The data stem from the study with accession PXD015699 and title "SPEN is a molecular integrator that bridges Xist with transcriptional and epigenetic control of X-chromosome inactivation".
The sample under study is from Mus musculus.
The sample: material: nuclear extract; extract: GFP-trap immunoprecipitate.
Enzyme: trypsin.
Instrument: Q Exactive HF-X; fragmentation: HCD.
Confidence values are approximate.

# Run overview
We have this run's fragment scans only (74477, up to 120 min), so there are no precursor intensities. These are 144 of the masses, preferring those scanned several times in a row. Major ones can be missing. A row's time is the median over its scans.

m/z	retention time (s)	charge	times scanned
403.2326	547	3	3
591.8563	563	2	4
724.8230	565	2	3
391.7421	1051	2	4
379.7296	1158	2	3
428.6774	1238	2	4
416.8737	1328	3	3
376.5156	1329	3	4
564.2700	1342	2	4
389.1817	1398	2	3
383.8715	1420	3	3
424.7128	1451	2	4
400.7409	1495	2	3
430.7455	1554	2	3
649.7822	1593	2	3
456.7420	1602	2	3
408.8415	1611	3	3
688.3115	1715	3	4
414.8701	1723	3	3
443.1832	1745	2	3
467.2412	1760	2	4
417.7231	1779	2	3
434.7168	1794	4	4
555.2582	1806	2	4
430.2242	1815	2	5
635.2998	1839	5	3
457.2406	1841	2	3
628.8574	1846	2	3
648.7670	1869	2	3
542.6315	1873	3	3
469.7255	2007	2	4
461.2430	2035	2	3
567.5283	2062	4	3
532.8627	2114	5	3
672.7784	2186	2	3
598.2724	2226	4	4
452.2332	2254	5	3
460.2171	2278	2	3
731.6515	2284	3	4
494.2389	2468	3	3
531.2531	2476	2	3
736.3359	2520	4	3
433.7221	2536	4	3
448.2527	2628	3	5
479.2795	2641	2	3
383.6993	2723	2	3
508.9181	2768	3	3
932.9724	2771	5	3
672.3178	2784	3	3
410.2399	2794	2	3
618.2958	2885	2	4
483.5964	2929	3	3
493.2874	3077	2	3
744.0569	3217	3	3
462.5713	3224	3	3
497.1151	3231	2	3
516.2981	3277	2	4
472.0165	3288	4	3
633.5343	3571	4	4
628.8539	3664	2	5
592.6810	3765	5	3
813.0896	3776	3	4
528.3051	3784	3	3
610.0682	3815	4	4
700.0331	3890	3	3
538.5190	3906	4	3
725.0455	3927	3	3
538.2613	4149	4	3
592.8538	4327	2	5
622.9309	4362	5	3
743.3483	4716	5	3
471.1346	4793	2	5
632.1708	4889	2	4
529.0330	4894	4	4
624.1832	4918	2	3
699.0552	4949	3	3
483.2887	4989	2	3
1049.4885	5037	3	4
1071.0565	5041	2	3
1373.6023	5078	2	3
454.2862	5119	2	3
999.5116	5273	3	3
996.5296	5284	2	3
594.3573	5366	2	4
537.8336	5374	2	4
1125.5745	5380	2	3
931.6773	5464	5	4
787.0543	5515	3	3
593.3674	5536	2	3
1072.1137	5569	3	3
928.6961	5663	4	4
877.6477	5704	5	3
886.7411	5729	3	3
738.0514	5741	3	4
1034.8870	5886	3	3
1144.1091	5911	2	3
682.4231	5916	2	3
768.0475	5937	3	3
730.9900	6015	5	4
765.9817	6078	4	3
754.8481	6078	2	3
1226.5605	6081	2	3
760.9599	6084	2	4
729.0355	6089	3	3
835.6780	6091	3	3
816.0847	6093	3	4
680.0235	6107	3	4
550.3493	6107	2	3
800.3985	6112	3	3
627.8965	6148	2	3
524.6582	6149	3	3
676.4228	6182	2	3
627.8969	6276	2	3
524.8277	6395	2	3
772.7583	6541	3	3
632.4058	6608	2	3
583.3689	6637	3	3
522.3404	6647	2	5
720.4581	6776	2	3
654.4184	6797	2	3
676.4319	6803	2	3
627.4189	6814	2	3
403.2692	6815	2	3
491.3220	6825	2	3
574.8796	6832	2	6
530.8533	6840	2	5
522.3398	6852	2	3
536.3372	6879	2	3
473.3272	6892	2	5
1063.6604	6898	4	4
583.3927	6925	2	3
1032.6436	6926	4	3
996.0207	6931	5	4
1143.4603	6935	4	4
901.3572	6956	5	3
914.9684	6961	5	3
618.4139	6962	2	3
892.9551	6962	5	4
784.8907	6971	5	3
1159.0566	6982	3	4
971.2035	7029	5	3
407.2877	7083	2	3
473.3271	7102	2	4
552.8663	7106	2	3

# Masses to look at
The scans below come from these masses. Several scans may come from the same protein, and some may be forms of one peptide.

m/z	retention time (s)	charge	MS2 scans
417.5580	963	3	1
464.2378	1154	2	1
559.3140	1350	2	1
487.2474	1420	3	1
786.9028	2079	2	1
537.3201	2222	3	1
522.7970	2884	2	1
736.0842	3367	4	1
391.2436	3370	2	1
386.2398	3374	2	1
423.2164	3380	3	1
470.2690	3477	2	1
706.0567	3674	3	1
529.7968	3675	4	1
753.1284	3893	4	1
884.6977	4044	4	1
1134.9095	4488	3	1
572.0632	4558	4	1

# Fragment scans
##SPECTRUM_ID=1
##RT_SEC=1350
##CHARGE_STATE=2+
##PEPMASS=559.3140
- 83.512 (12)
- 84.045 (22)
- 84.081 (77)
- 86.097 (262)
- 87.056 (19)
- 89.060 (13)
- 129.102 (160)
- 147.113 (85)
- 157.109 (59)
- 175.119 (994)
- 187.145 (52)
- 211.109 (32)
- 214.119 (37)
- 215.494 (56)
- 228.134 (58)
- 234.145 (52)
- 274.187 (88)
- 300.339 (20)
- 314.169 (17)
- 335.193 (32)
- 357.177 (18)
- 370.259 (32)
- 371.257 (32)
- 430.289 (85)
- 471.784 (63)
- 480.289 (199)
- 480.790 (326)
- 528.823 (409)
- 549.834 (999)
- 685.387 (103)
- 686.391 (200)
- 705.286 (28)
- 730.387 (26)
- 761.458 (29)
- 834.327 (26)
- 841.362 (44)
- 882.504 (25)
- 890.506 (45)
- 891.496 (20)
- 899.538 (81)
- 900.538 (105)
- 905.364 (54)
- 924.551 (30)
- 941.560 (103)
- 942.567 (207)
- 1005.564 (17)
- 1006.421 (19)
Assignments:
* 147.113 = y1 +K
* 234.145 = y2 +S
* 335.193 = y3 +T
* 761.458 = y7
* 228.134 = b2 +LN
* 357.177 = b3 +E
* 129.102 = y1-H2O
* 211.109 = b2-NH3
* 84.045 = immonium E-H2O
* 84.081 = immonium K-NH3
* 86.097 = immonium L/I
* 87.056 = immonium N
Candidate sequences:
1. LNENKALTSK: 90%
Source protein: Cysteine-rich PDZ-binding protein (Cript, O70333)

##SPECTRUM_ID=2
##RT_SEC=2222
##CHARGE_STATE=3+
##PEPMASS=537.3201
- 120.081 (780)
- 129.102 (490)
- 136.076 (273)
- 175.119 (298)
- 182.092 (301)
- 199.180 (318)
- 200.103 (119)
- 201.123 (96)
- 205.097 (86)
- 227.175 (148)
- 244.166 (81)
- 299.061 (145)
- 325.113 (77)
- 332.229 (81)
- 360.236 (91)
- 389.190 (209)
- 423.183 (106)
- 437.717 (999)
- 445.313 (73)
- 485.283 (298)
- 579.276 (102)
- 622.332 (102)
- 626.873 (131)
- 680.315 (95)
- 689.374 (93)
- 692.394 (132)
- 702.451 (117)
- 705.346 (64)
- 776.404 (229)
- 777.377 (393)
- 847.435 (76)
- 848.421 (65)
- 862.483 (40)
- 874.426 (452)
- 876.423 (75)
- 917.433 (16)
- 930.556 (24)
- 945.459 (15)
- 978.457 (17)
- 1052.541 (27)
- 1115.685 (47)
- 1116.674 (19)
Assignments:
* 332.229 = y3 +GKK
* 445.313 = y4 +I
* 702.451 = y7 +GSI
* 930.556 = y9 +EV
* 1115.685 = y11 +GK
* 626.873 = y12²⁺ +H
* 692.394 = y13²⁺ +M
* 227.175 = b2 +LL
* 129.102 = y1-H2O
* 199.180 = a2
Candidate sequences:
1. LLMHGKEVGSIIGKK: 90%
Source protein: Poly(rC)-binding protein 1 (Pcbp1, P60335) (or a close relative)

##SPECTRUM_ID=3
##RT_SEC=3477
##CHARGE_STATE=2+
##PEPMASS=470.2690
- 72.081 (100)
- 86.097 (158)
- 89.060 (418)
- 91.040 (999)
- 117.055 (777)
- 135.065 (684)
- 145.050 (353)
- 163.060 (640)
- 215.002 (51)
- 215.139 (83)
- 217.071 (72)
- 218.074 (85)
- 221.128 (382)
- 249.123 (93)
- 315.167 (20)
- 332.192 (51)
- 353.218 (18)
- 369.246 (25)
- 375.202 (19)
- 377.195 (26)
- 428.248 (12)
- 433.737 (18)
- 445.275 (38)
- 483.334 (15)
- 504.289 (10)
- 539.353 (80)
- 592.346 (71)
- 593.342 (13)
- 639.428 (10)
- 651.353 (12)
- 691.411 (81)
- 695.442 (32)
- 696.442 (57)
Assignments:
* 332.192 = y3 +NAK
* 445.275 = y4 +L
* 592.346 = y5 +F
* 691.411 = y6 +V
* 249.123 = b2 +TF
* 315.167 = y3-NH3
* 428.248 = y4-NH3
* 221.128 = a2
* 72.081 = immonium V
* 86.097 = immonium L/I
Candidate sequences:
1. TFVFLNAK: 99%
Source protein: Nibrin (Nbn, Q9R207)

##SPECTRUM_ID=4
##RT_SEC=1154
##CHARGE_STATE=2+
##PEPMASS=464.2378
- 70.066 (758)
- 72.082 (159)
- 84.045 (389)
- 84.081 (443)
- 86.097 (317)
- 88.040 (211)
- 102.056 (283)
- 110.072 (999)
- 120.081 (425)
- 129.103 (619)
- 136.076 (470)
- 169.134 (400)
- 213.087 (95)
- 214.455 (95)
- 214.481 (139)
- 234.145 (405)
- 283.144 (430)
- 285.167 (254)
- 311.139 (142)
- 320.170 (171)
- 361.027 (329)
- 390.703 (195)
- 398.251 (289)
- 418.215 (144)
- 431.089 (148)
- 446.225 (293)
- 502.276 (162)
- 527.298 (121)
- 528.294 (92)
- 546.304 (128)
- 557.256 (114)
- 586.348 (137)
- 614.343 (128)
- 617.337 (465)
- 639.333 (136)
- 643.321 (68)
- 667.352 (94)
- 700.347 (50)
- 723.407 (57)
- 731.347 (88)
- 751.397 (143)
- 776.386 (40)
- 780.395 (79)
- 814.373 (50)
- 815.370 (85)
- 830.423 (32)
Assignments:
* 546.304 = y4
* 617.337 = y5 +A
* 780.395 = y6 +Y
* 390.703 = y6²⁺
* 311.139 = b2 +FY
* 528.294 = y4-H2O
* 283.144 = a2
* 84.045 = immonium E-H2O
* 84.081 = immonium K-NH3
* 102.056 = immonium E
* 120.081 = immonium F
* 136.076 = immonium Y
Candidate sequences:
1. FYAKENR: 30%
2. other: 70%
Source protein: CDGSH iron-sulfur domain-containing protein 1 (Cisd1, Q91WS0), if the peptide is right
Likely co-fragmented peptide: RFGGPVHHQAQR, 3+, precursor 463.91. Ions: y4 502.276, b6 614.343, y5 639.333, b7 751.397

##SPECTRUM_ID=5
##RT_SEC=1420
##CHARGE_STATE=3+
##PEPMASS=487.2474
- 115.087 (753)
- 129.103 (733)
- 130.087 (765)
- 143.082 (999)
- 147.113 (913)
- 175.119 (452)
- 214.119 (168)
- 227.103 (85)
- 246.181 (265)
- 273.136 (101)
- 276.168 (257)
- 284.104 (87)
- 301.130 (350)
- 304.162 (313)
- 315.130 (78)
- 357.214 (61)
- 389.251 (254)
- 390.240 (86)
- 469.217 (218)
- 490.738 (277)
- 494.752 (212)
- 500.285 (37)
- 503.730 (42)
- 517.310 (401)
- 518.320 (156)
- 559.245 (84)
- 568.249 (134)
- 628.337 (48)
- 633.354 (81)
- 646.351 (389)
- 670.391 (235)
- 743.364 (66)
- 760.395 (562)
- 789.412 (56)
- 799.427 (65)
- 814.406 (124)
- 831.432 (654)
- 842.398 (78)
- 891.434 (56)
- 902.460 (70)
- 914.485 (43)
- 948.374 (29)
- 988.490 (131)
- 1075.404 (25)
Assignments:
* 147.113 = y1 +K
* 246.181 = y2 +V
* 390.240 = y4 +GS
* 518.320 = y5 +K
* 633.354 = y6 +D
* 891.434 = y8 +EE
* 988.490 = y9 +P
* 494.752 = y9²⁺
* 129.103 = y1-H2O
* 130.087 = y1-NH3
* 227.103 = b2-NH3
Candidate sequences:
1. KDDIPEEDKGSVK: 99%
Source protein: Protein FRG1 (Frg1, P97376)

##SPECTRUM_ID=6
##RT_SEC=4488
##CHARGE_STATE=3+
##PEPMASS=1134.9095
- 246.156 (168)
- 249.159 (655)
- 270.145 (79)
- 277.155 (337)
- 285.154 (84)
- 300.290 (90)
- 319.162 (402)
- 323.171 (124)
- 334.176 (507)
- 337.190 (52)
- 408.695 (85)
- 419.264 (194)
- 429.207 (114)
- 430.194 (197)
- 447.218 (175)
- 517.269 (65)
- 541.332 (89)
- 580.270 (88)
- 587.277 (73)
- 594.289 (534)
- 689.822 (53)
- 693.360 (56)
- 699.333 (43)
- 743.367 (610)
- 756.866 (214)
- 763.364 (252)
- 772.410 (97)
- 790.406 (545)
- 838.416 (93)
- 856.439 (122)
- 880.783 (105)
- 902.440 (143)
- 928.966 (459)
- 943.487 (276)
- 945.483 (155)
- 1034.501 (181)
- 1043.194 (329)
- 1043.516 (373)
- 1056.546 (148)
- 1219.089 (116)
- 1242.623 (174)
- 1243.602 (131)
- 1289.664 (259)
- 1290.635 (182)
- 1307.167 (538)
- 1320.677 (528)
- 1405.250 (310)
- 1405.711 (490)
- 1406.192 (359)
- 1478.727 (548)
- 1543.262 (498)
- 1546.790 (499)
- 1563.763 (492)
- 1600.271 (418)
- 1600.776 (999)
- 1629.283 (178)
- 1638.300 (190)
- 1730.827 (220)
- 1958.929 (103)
Assignments:
* 319.162 = y3 +DGK
* 447.218 = y4 +Q
* 594.289 = y5 +F
* 693.360 = y6 +V
* 790.406 = y7 +P
* 928.966 = y16²⁺
* 1320.677 = y24²⁺
* 1563.763 = y29²⁺
* 277.155 = b2 +YL
* 334.176 = b3 +G
* 763.364 = b7
* 1546.790 = b15
* 1242.623 = b23²⁺
* 1307.167 = b24²⁺ +E
* 1478.727 = b27²⁺ +PVF
* 1600.271 = b29²⁺ +QD
* 429.207 = y4-H2O
* 430.194 = y4-NH3
* 772.410 = y7-H2O
* 902.440 = y8-NH3
* 1600.776 = b16-NH3
* 249.159 = a2
* 285.154 = int(GIN)
Candidate sequences:
1. YLGINSDGLVVGRSDAIGPREQWEPVFQDGK: 90%
Source protein: Protein FRG1 (Frg1, P97376)

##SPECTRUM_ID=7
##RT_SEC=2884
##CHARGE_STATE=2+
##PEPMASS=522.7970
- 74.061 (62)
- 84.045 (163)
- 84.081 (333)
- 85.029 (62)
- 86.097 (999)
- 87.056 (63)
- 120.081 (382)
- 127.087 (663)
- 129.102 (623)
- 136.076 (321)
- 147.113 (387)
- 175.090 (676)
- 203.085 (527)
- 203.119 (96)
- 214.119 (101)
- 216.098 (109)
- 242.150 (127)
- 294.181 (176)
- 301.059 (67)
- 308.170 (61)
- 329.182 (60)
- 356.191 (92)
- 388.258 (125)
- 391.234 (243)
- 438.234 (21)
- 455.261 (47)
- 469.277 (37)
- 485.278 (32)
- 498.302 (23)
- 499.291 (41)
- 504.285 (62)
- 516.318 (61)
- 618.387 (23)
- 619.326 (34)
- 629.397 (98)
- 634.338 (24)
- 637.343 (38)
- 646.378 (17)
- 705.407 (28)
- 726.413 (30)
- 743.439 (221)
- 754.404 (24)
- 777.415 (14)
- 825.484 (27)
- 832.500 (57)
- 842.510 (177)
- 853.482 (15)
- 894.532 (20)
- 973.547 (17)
Assignments:
* 147.113 = y1 +K
* 388.258 = y3 +IQ
* 516.318 = y4 +Q
* 629.397 = y5 +L
* 743.439 = y6 +N
* 842.510 = y7 +V
* 973.547 = y8 +M
* 203.085 = b2 +AM
* 129.102 = y1-H2O
* 498.302 = y4-H2O
* 499.291 = y4-NH3
* 726.413 = y6-NH3
* 825.484 = y7-NH3
* 175.090 = a2
* 214.119 = int(VN)
* 242.150 = int(LQ)
* 356.191 = int(NLQ)
* 455.261 = int(VNLQ)
* 469.277 = int(NLQI)
* 84.045 = immonium Q-NH3
* 84.081 = immonium K-NH3
* 86.097 = immonium L/I
* 87.056 = immonium N
Candidate sequences:
1. AMVNLQIQK: 99%
Source protein: CDGSH iron-sulfur domain-containing protein 1 (Cisd1, Q91WS0)

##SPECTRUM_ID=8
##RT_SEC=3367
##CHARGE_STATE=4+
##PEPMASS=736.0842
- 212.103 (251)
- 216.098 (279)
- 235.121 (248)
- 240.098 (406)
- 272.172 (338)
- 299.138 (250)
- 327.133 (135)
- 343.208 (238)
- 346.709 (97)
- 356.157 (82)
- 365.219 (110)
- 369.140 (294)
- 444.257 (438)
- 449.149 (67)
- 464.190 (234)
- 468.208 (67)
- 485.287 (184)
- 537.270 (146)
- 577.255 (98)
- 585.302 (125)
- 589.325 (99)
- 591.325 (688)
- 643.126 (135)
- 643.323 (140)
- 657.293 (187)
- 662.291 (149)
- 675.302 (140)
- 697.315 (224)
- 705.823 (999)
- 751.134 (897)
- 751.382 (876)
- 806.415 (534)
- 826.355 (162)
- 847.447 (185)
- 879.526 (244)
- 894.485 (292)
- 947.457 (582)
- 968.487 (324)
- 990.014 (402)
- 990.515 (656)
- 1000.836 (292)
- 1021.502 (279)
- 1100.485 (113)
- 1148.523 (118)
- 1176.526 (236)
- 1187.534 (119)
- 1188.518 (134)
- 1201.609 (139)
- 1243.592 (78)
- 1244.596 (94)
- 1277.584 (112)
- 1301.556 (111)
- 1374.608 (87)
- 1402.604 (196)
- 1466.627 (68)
Assignments:
* 272.172 = y2 +PR
* 343.208 = y3 +A
* 444.257 = y4 +T
* 591.325 = y5 +F
* 806.415 = y7 +SQ
* 1021.502 = y9 +SQ
* 1100.485 = b10
* 1301.556 = b12 +SN
* 1402.604 = b13 +T
* 468.208 = b9-H2O²⁺
* 1374.608 = a13
* 356.157 = int(PNSG)
Candidate sequences:
1. GGYDGYRPSFSNTPNSGYSQSQFTAPR: 90%
Source protein: Caprin-1 (Caprin1, Q60865)

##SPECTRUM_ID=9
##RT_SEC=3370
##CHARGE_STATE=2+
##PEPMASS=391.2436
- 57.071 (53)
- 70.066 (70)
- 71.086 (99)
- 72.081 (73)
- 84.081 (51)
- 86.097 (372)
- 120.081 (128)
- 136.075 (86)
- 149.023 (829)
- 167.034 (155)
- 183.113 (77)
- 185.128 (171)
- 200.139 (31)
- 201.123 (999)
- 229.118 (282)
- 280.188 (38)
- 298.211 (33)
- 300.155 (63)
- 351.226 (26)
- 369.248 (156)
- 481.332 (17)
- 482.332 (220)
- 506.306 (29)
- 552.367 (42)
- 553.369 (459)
Assignments:
* 185.128 = y1 +R[+10.0083]
* 298.211 = y2 +I
* 369.248 = y3 +A
* 482.332 = y4 +L
* 553.369 = y5 +A
* 229.118 = b2 +DL
* 300.155 = b3 +A
* 201.123 = a2
* 86.097 = immonium L/I
Candidate sequences:
1. DLALAIR[+10.0083]: 50%
2. DLALALR[+10.0083]: 50%
Leucine and isoleucine cannot be told apart here.
Source protein: Macrophage-capping protein (Capg, P24452)

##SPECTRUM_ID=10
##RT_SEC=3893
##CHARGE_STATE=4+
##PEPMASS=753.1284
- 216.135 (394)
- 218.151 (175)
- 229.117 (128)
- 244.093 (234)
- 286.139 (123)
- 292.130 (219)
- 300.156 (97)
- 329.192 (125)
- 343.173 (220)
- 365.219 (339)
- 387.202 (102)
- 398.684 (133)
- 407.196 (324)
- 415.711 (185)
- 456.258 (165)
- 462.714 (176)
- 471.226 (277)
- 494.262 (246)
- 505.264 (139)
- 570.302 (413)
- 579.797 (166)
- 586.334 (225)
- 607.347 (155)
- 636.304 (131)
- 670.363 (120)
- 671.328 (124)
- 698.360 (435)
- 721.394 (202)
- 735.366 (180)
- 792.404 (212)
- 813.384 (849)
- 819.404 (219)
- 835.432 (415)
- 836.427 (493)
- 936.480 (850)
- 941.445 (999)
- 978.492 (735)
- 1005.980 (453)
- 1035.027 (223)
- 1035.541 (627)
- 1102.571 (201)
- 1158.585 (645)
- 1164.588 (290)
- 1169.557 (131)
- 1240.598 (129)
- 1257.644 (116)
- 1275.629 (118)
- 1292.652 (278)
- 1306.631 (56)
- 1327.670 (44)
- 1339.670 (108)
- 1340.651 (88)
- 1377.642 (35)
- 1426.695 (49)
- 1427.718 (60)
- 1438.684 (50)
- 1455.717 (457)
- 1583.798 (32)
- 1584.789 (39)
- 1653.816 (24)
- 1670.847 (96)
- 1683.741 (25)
Assignments:
* 218.151 = y2 +AK
* 365.219 = y3 +F
* 494.262 = y4 +E
* 607.347 = y5 +L
* 721.394 = y6 +N
* 835.432 = y7 +N
* 936.480 = y8 +T
* 1035.541 = y9 +V
* 1164.588 = y10 +E
* 1292.652 = y11 +Q
* 1455.717 = y12 +Y
* 1583.798 = y13 +K
* 792.404 = y13²⁺
* 1670.847 = y14 +S
* 978.492 = y17²⁺ +DAV
* 1035.027 = y18²⁺ +L
* 343.173 = b3 +GER
* 456.258 = b4 +L
* 570.302 = b5 +N
* 698.360 = b6 +Q
* 813.384 = b7 +D
* 407.196 = b7²⁺
* 941.445 = b8 +Q
* 471.226 = b8²⁺
* 1169.557 = b10 +LD
* 1240.598 = b11 +A
* 1339.670 = b12 +V
* 1426.695 = b13 +S
* 1275.629 = y11-NH3
* 1438.684 = y12-NH3
* 1653.816 = y14-NH3
* 398.684 = b7-NH3²⁺
* 462.714 = b8-NH3²⁺
* 670.363 = a6
* 216.135 = int(SK)
* 229.117 = int(LD)
* 244.093 = int(QD)
* 286.139 = int(DAV)
* 292.130 = int(YQ)
* 300.156 = int(LDA)
* 1584.789 = y13 13C
Candidate sequences:
1. GERLNQDQLDAVSKYQEVTNNLEFAK: 99%
Source protein: Caprin-1 (Caprin1, Q60865)

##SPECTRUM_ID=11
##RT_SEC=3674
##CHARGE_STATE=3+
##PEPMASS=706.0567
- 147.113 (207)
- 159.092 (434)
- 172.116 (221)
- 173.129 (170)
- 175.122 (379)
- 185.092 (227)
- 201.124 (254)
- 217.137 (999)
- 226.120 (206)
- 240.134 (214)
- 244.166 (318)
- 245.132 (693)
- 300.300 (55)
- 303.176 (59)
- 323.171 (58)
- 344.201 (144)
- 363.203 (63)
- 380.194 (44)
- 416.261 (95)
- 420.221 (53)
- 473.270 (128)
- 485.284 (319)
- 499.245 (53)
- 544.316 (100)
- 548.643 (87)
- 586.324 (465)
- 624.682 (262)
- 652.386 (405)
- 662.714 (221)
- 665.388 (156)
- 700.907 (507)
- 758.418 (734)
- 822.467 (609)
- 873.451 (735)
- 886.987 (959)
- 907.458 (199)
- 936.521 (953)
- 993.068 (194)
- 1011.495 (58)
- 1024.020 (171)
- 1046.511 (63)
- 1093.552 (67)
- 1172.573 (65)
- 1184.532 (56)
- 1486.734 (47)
Assignments:
* 175.122 = y1 +R
* 665.388 = y11²⁺
* 700.907 = y12²⁺ +A
* 758.418 = y13²⁺ +D
* 822.467 = y14²⁺ +K
* 886.987 = y15²⁺ +E
* 936.521 = y16²⁺ +V
* 624.682 = y16³⁺
* 993.068 = y17²⁺ +L
* 245.132 = b2 +ML
* 344.201 = b3 +V
* 217.137 = a2
* 173.129 = int(SL-CO)
* 201.124 = int(SL)
Candidate sequences:
1. MLVEKDASLERPIQFALR: 90%
Source protein: Periphilin-1 C-terminal domain-containing protein (Pphln1-ps1, Q9CZ70)

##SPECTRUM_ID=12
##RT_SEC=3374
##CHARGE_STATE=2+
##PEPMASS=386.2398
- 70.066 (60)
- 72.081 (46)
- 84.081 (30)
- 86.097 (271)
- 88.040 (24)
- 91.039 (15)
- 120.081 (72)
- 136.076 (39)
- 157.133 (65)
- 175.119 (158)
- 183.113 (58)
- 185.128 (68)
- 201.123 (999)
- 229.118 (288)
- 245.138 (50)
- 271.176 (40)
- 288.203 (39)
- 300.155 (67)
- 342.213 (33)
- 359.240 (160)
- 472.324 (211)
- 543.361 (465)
Assignments:
* 175.119 = y1 +R
* 288.203 = y2 +I
* 359.240 = y3 +A
* 472.324 = y4 +L
* 543.361 = y5 +A
* 229.118 = b2 +DL
* 300.155 = b3 +A
* 271.176 = y2-NH3
* 342.213 = y3-NH3
* 88.040 = a1
* 201.123 = a2
* 157.133 = int(LA-CO)
* 185.128 = int(LA)
* 86.097 = immonium L/I
Candidate sequences:
1. DLALAIR: 90%
2. DLALALR: 5%
Leucine and isoleucine cannot be told apart here.
Source protein: Macrophage-capping protein (Capg, P24452)

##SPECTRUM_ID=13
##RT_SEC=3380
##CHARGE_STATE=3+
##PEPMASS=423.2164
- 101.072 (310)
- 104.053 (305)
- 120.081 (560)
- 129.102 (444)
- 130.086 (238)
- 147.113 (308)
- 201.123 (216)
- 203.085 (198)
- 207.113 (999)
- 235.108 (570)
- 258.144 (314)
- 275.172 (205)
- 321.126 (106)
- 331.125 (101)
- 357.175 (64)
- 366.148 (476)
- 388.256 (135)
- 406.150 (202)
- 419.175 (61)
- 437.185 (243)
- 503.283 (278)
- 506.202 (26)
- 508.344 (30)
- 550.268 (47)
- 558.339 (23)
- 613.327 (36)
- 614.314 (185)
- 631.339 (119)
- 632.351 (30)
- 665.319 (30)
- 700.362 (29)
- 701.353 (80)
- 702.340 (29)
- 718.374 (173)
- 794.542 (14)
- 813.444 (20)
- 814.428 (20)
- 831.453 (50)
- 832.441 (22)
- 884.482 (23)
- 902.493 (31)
Assignments:
* 147.113 = y1 +K
* 275.172 = y2 +Q
* 388.256 = y3 +I
* 503.283 = y4 +D
* 631.339 = y5 +Q
* 718.374 = y6 +S
* 831.453 = y7 +L
* 902.493 = y8 +A
* 235.108 = b2 +SF
* 366.148 = b3 +M
* 437.185 = b4 +A
* 550.268 = b5 +L
* 129.102 = y1-H2O
* 130.086 = y1-NH3
* 258.144 = y2-NH3
* 613.327 = y5-H2O
* 614.314 = y5-NH3
* 700.362 = y6-H2O
* 701.353 = y6-NH3
* 813.444 = y7-H2O
* 814.428 = y7-NH3
* 884.482 = y8-H2O
* 419.175 = b4-H2O
* 207.113 = a2
* 201.123 = int(LS)
* 203.085 = int(MA)
* 331.125 = int(SQD)
* 357.175 = int(QDI)
* 101.072 = immonium Q
* 104.053 = immonium M
* 120.081 = immonium F
Candidate sequences:
1. SFMALSQDIQK: 99%
Source protein: Caprin-1 (Caprin1, Q60865)

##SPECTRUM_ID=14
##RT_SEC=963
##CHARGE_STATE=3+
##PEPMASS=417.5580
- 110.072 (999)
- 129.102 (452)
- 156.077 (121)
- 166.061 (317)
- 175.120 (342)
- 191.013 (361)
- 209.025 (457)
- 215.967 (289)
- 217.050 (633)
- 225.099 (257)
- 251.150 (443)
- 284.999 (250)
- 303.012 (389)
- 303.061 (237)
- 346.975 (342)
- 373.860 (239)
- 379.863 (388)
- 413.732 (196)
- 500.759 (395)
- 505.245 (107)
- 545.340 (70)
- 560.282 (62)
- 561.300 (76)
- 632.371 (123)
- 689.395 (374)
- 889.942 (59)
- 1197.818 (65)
Assignments:
* 545.340 = y4
* 632.371 = y5 +S
* 689.395 = y6 +G
* 413.732 = y7²⁺ +H
* 500.759 = y9²⁺ +SS
* 379.863 = y10³⁺ +H
* 251.150 = b2 +LH
* 129.102 = y1-H2O
* 560.282 = y10-H2O²⁺
* 110.072 = immonium H
Candidate sequences:
1. LHSSHGSELRK: 99%
Source protein: Periphilin-1 C-terminal domain-containing protein (Pphln1-ps1, Q9CZ70)

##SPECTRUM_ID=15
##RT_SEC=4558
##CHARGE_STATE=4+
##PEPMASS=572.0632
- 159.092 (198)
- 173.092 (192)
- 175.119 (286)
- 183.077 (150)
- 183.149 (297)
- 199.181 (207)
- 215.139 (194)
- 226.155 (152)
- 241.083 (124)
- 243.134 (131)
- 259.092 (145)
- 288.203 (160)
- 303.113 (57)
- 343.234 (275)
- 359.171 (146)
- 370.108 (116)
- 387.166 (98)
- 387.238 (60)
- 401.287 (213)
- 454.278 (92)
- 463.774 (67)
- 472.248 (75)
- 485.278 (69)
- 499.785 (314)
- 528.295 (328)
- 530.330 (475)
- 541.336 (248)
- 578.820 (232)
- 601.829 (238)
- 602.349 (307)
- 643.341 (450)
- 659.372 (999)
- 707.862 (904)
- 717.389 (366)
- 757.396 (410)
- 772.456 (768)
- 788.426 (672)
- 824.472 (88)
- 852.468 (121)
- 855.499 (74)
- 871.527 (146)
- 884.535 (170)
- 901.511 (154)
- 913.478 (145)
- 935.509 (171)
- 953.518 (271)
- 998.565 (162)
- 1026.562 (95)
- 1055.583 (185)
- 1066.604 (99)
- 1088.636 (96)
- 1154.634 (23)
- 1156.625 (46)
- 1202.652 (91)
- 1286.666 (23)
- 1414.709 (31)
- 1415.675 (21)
Assignments:
* 175.119 = y1 +R
* 288.203 = y2 +L
* 401.287 = y3 +L
* 530.330 = y4 +E
* 659.372 = y5 +E
* 772.456 = y6 +L
* 871.527 = y7 +V
* 855.499 = b7
* 463.774 = b8²⁺ +A
* 1156.625 = b10 +TE
* 578.820 = b10²⁺
* 643.341 = b11²⁺ +E
* 1414.709 = b12 +E
* 707.862 = b12²⁺
* 472.248 = b12³⁺
* 757.396 = b13²⁺ +V
* 173.092 = int(AT)
* 215.139 = int(LE-CO)
* 241.083 = int(EE-H2O)
* 243.134 = int(LE)
* 259.092 = int(EE)
Candidate sequences:
1. KRKDVDLATEEEVLEELLR: 98%
Source protein: Nibrin (Nbn, Q9R207)

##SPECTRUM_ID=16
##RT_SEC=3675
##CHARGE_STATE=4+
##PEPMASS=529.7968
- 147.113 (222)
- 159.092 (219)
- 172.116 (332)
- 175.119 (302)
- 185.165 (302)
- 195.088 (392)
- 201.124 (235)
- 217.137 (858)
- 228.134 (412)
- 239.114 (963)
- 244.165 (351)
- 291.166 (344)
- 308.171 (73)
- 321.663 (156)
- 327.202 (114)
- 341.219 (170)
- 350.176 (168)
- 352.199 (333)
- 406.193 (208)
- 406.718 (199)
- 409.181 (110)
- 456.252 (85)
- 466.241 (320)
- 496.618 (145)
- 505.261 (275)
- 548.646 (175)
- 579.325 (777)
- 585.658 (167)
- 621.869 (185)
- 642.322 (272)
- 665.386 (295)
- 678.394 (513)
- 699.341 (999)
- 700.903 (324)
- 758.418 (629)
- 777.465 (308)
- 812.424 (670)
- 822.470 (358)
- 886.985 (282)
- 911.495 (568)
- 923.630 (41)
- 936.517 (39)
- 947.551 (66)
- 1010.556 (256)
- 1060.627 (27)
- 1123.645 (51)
The same neutral mass as scan 11, in a different charge state and at about the same time. Recurring here: that scan's y1, y11²⁺, y12²⁺, y13²⁺, y14²⁺, y15²⁺ and y16²⁺.
Assignments:
* 175.119 = y1 +R
* 621.869 = y10²⁺
* 665.386 = y11²⁺ +S
* 700.903 = y12²⁺ +A
* 758.418 = y13²⁺ +D
* 822.470 = y14²⁺ +K
* 548.646 = y14³⁺
* 886.985 = y15²⁺ +E
* 936.517 = y16²⁺ +V
* 699.341 = b6-NH3
* 350.176 = b6-NH3²⁺
* 217.137 = a2
Candidate sequences:
1. MLVEKDASLERPIQFALR: 90%
Source protein: Periphilin-1 C-terminal domain-containing protein (Pphln1-ps1, Q9CZ70)

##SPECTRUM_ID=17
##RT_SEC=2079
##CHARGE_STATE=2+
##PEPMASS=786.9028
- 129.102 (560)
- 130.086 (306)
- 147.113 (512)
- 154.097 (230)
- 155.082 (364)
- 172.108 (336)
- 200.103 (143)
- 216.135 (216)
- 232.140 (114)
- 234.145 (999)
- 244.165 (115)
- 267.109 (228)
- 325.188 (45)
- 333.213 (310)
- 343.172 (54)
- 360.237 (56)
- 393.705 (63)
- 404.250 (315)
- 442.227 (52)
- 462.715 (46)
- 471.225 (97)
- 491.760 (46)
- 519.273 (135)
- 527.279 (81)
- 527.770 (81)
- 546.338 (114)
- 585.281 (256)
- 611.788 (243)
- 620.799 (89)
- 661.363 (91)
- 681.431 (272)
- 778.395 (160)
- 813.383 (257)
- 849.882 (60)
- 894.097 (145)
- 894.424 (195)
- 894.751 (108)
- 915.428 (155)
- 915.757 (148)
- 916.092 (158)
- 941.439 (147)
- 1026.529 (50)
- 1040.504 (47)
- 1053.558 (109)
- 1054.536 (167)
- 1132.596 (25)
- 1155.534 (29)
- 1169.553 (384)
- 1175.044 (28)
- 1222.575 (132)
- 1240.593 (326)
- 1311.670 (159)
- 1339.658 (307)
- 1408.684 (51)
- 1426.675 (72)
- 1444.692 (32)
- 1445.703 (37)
Compared with scan 10, the neutral mass is about 1436.69 Da lighter. Recurring here: scan 10's b3, b7, b8, b8²⁺, b10, b11 and b12.
Assignments:
* 147.113 = y1 +K
* 234.145 = y2 +S
* 333.213 = y3 +V
* 404.250 = y4 +A
* 519.273 = y5 +D
* 343.172 = b3 +GER
* 813.383 = b7
* 941.439 = b8 +Q
* 471.225 = b8²⁺
* 1054.536 = b9 +L
* 527.770 = b9²⁺
* 1169.553 = b10 +D
* 585.281 = b10²⁺
* 1240.593 = b11 +A
* 620.799 = b11²⁺
* 1339.658 = b12 +V
* 129.102 = y1-H2O
* 130.086 = y1-NH3
* 216.135 = y2-H2O
* 462.715 = b8-NH3²⁺
* 1222.575 = b11-H2O
* 611.788 = b11-H2O²⁺
* 1408.684 = b13-H2O
* 1026.529 = a9
* 1311.670 = a12
* 778.395 = prec-NH3²⁺
Candidate sequences:
1. GERLNQDQLDAVSK: 99%
Source protein: Caprin-1 (Caprin1, Q60865)

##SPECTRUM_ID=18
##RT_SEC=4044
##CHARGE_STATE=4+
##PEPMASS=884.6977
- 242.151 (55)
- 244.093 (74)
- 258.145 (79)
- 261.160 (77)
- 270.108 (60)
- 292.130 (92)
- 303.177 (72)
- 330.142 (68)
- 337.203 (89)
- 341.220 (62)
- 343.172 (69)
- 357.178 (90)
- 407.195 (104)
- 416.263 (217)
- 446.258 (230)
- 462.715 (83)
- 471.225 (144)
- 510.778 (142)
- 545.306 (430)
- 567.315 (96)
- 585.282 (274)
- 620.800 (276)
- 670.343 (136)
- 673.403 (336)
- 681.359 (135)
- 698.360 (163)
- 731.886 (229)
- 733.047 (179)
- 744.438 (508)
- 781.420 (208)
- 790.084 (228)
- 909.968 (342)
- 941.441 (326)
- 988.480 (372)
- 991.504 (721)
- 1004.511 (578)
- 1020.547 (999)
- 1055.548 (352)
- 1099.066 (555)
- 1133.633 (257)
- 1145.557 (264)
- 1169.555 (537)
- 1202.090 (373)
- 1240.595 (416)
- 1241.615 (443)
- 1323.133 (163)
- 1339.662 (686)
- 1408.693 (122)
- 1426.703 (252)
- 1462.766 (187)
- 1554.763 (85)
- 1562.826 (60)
Against scan 10, this peptide measures about 526.28 Da heavier. Shared peaks include scan 10's b6, b7²⁺, b8, b8²⁺, b10, b11, b12 and b13. Shifted by that mass, divided by the ion's charge: scan 10's y2 to 744.438 (y6 here), y4 to 1020.547 (y8 here), y5 to 1133.633 (y9 here), y8 to 1462.766 (y12 here), y13²⁺ to 1055.548 (y17²⁺ here).
Assignments:
* 303.177 = y2 +QR
* 416.263 = y3 +L
* 545.306 = y4 +E
* 673.403 = y5 +K
* 337.203 = y5²⁺
* 744.438 = y6 +A
* 446.258 = y7²⁺ +F
* 1020.547 = y8 +E
* 510.778 = y8²⁺
* 1133.633 = y9 +L
* 567.315 = y9²⁺
* 681.359 = y11²⁺ +NN
* 1462.766 = y12 +T
* 731.886 = y12²⁺
* 781.420 = y13²⁺ +V
* 909.968 = y15²⁺ +QE
* 991.504 = y16²⁺ +Y
* 1055.548 = y17²⁺ +K
* 1099.066 = y18²⁺ +S
* 733.047 = y18³⁺
* 343.172 = b3 +GER
* 698.360 = b6 +LNQ
* 407.195 = b7²⁺ +D
* 941.441 = b8 +Q
* 471.225 = b8²⁺
* 1169.555 = b10 +LD
* 585.282 = b10²⁺
* 1240.595 = b11 +A
* 620.800 = b11²⁺
* 1339.662 = b12 +V
* 670.343 = b12²⁺
* 1426.703 = b13 +S
* 1202.090 = b21²⁺
* 1323.133 = b23²⁺ +LE
* 462.715 = b8-NH3²⁺
* 1408.693 = b13-H2O
* 242.151 = int(QL)
* 244.093 = int(QD)
* 258.145 = int(KE)
* 292.130 = int(YQ)
* 330.142 = int(TNN)
* 357.178 = int(DQL)
Candidate sequences:
1. GERLNQDQLDAVSKYQEVTNNLEFAKELQR: 99%
Source protein: Caprin-1 (Caprin1, Q60865)

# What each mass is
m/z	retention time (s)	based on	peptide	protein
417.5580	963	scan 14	LHSSHGSELRK	Pphln1-ps1
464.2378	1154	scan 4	FYAKENR (only a guess)	Cisd1, if the peptide is right
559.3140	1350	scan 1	LNENKALTSK	Cript
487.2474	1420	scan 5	KDDIPEEDKGSVK	Frg1
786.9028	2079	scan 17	GERLNQDQLDAVSK	Caprin1
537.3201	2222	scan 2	LLMHGKEVGSIIGKK	Pcbp1 (or a close relative)
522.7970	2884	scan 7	AMVNLQIQK	Cisd1
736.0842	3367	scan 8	GGYDGYRPSFSNTPNSGYSQSQFTAPR	Caprin1
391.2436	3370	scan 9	DLALAIR[+10.0083] (I or L uncertain)	Capg
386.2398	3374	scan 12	DLALAIR	Capg
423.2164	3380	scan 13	SFMALSQDIQK	Caprin1
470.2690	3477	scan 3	TFVFLNAK	Nbn
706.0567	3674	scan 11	MLVEKDASLERPIQFALR	Pphln1-ps1
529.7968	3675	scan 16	MLVEKDASLERPIQFALR	Pphln1-ps1
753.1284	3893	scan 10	GERLNQDQLDAVSKYQEVTNNLEFAK	Caprin1
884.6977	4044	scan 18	GERLNQDQLDAVSKYQEVTNNLEFAKELQR	Caprin1
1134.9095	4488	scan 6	YLGINSDGLVVGRSDAIGPREQWEPVFQDGK	Frg1
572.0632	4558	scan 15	KRKDVDLATEEEVLEELLR	Nbn

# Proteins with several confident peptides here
- Scans 3 and 15: 2 peptides of Nibrin (Nbn, Q9R207). These scans cover residues 226-233 and 548-566 of its 751 residues.
- Scans 5 and 6: 2 peptides of Protein FRG1 (Frg1, P97376). These scans cover residues 116-146 and 191-203 of its 258 residues.
- Scans 8, 10, 13, 17 and 18: 5 peptides of Caprin-1 (Caprin1, Q60865). These scans cover residues 83-123 and 632-658 of its 707 residues.
- Scans 11, 14 and 16: 2 peptides of Periphilin-1 C-terminal domain-containing protein (Pphln1-ps1, Q9CZ70). These scans cover residues 115-125 and 269-286 of its 312 residues.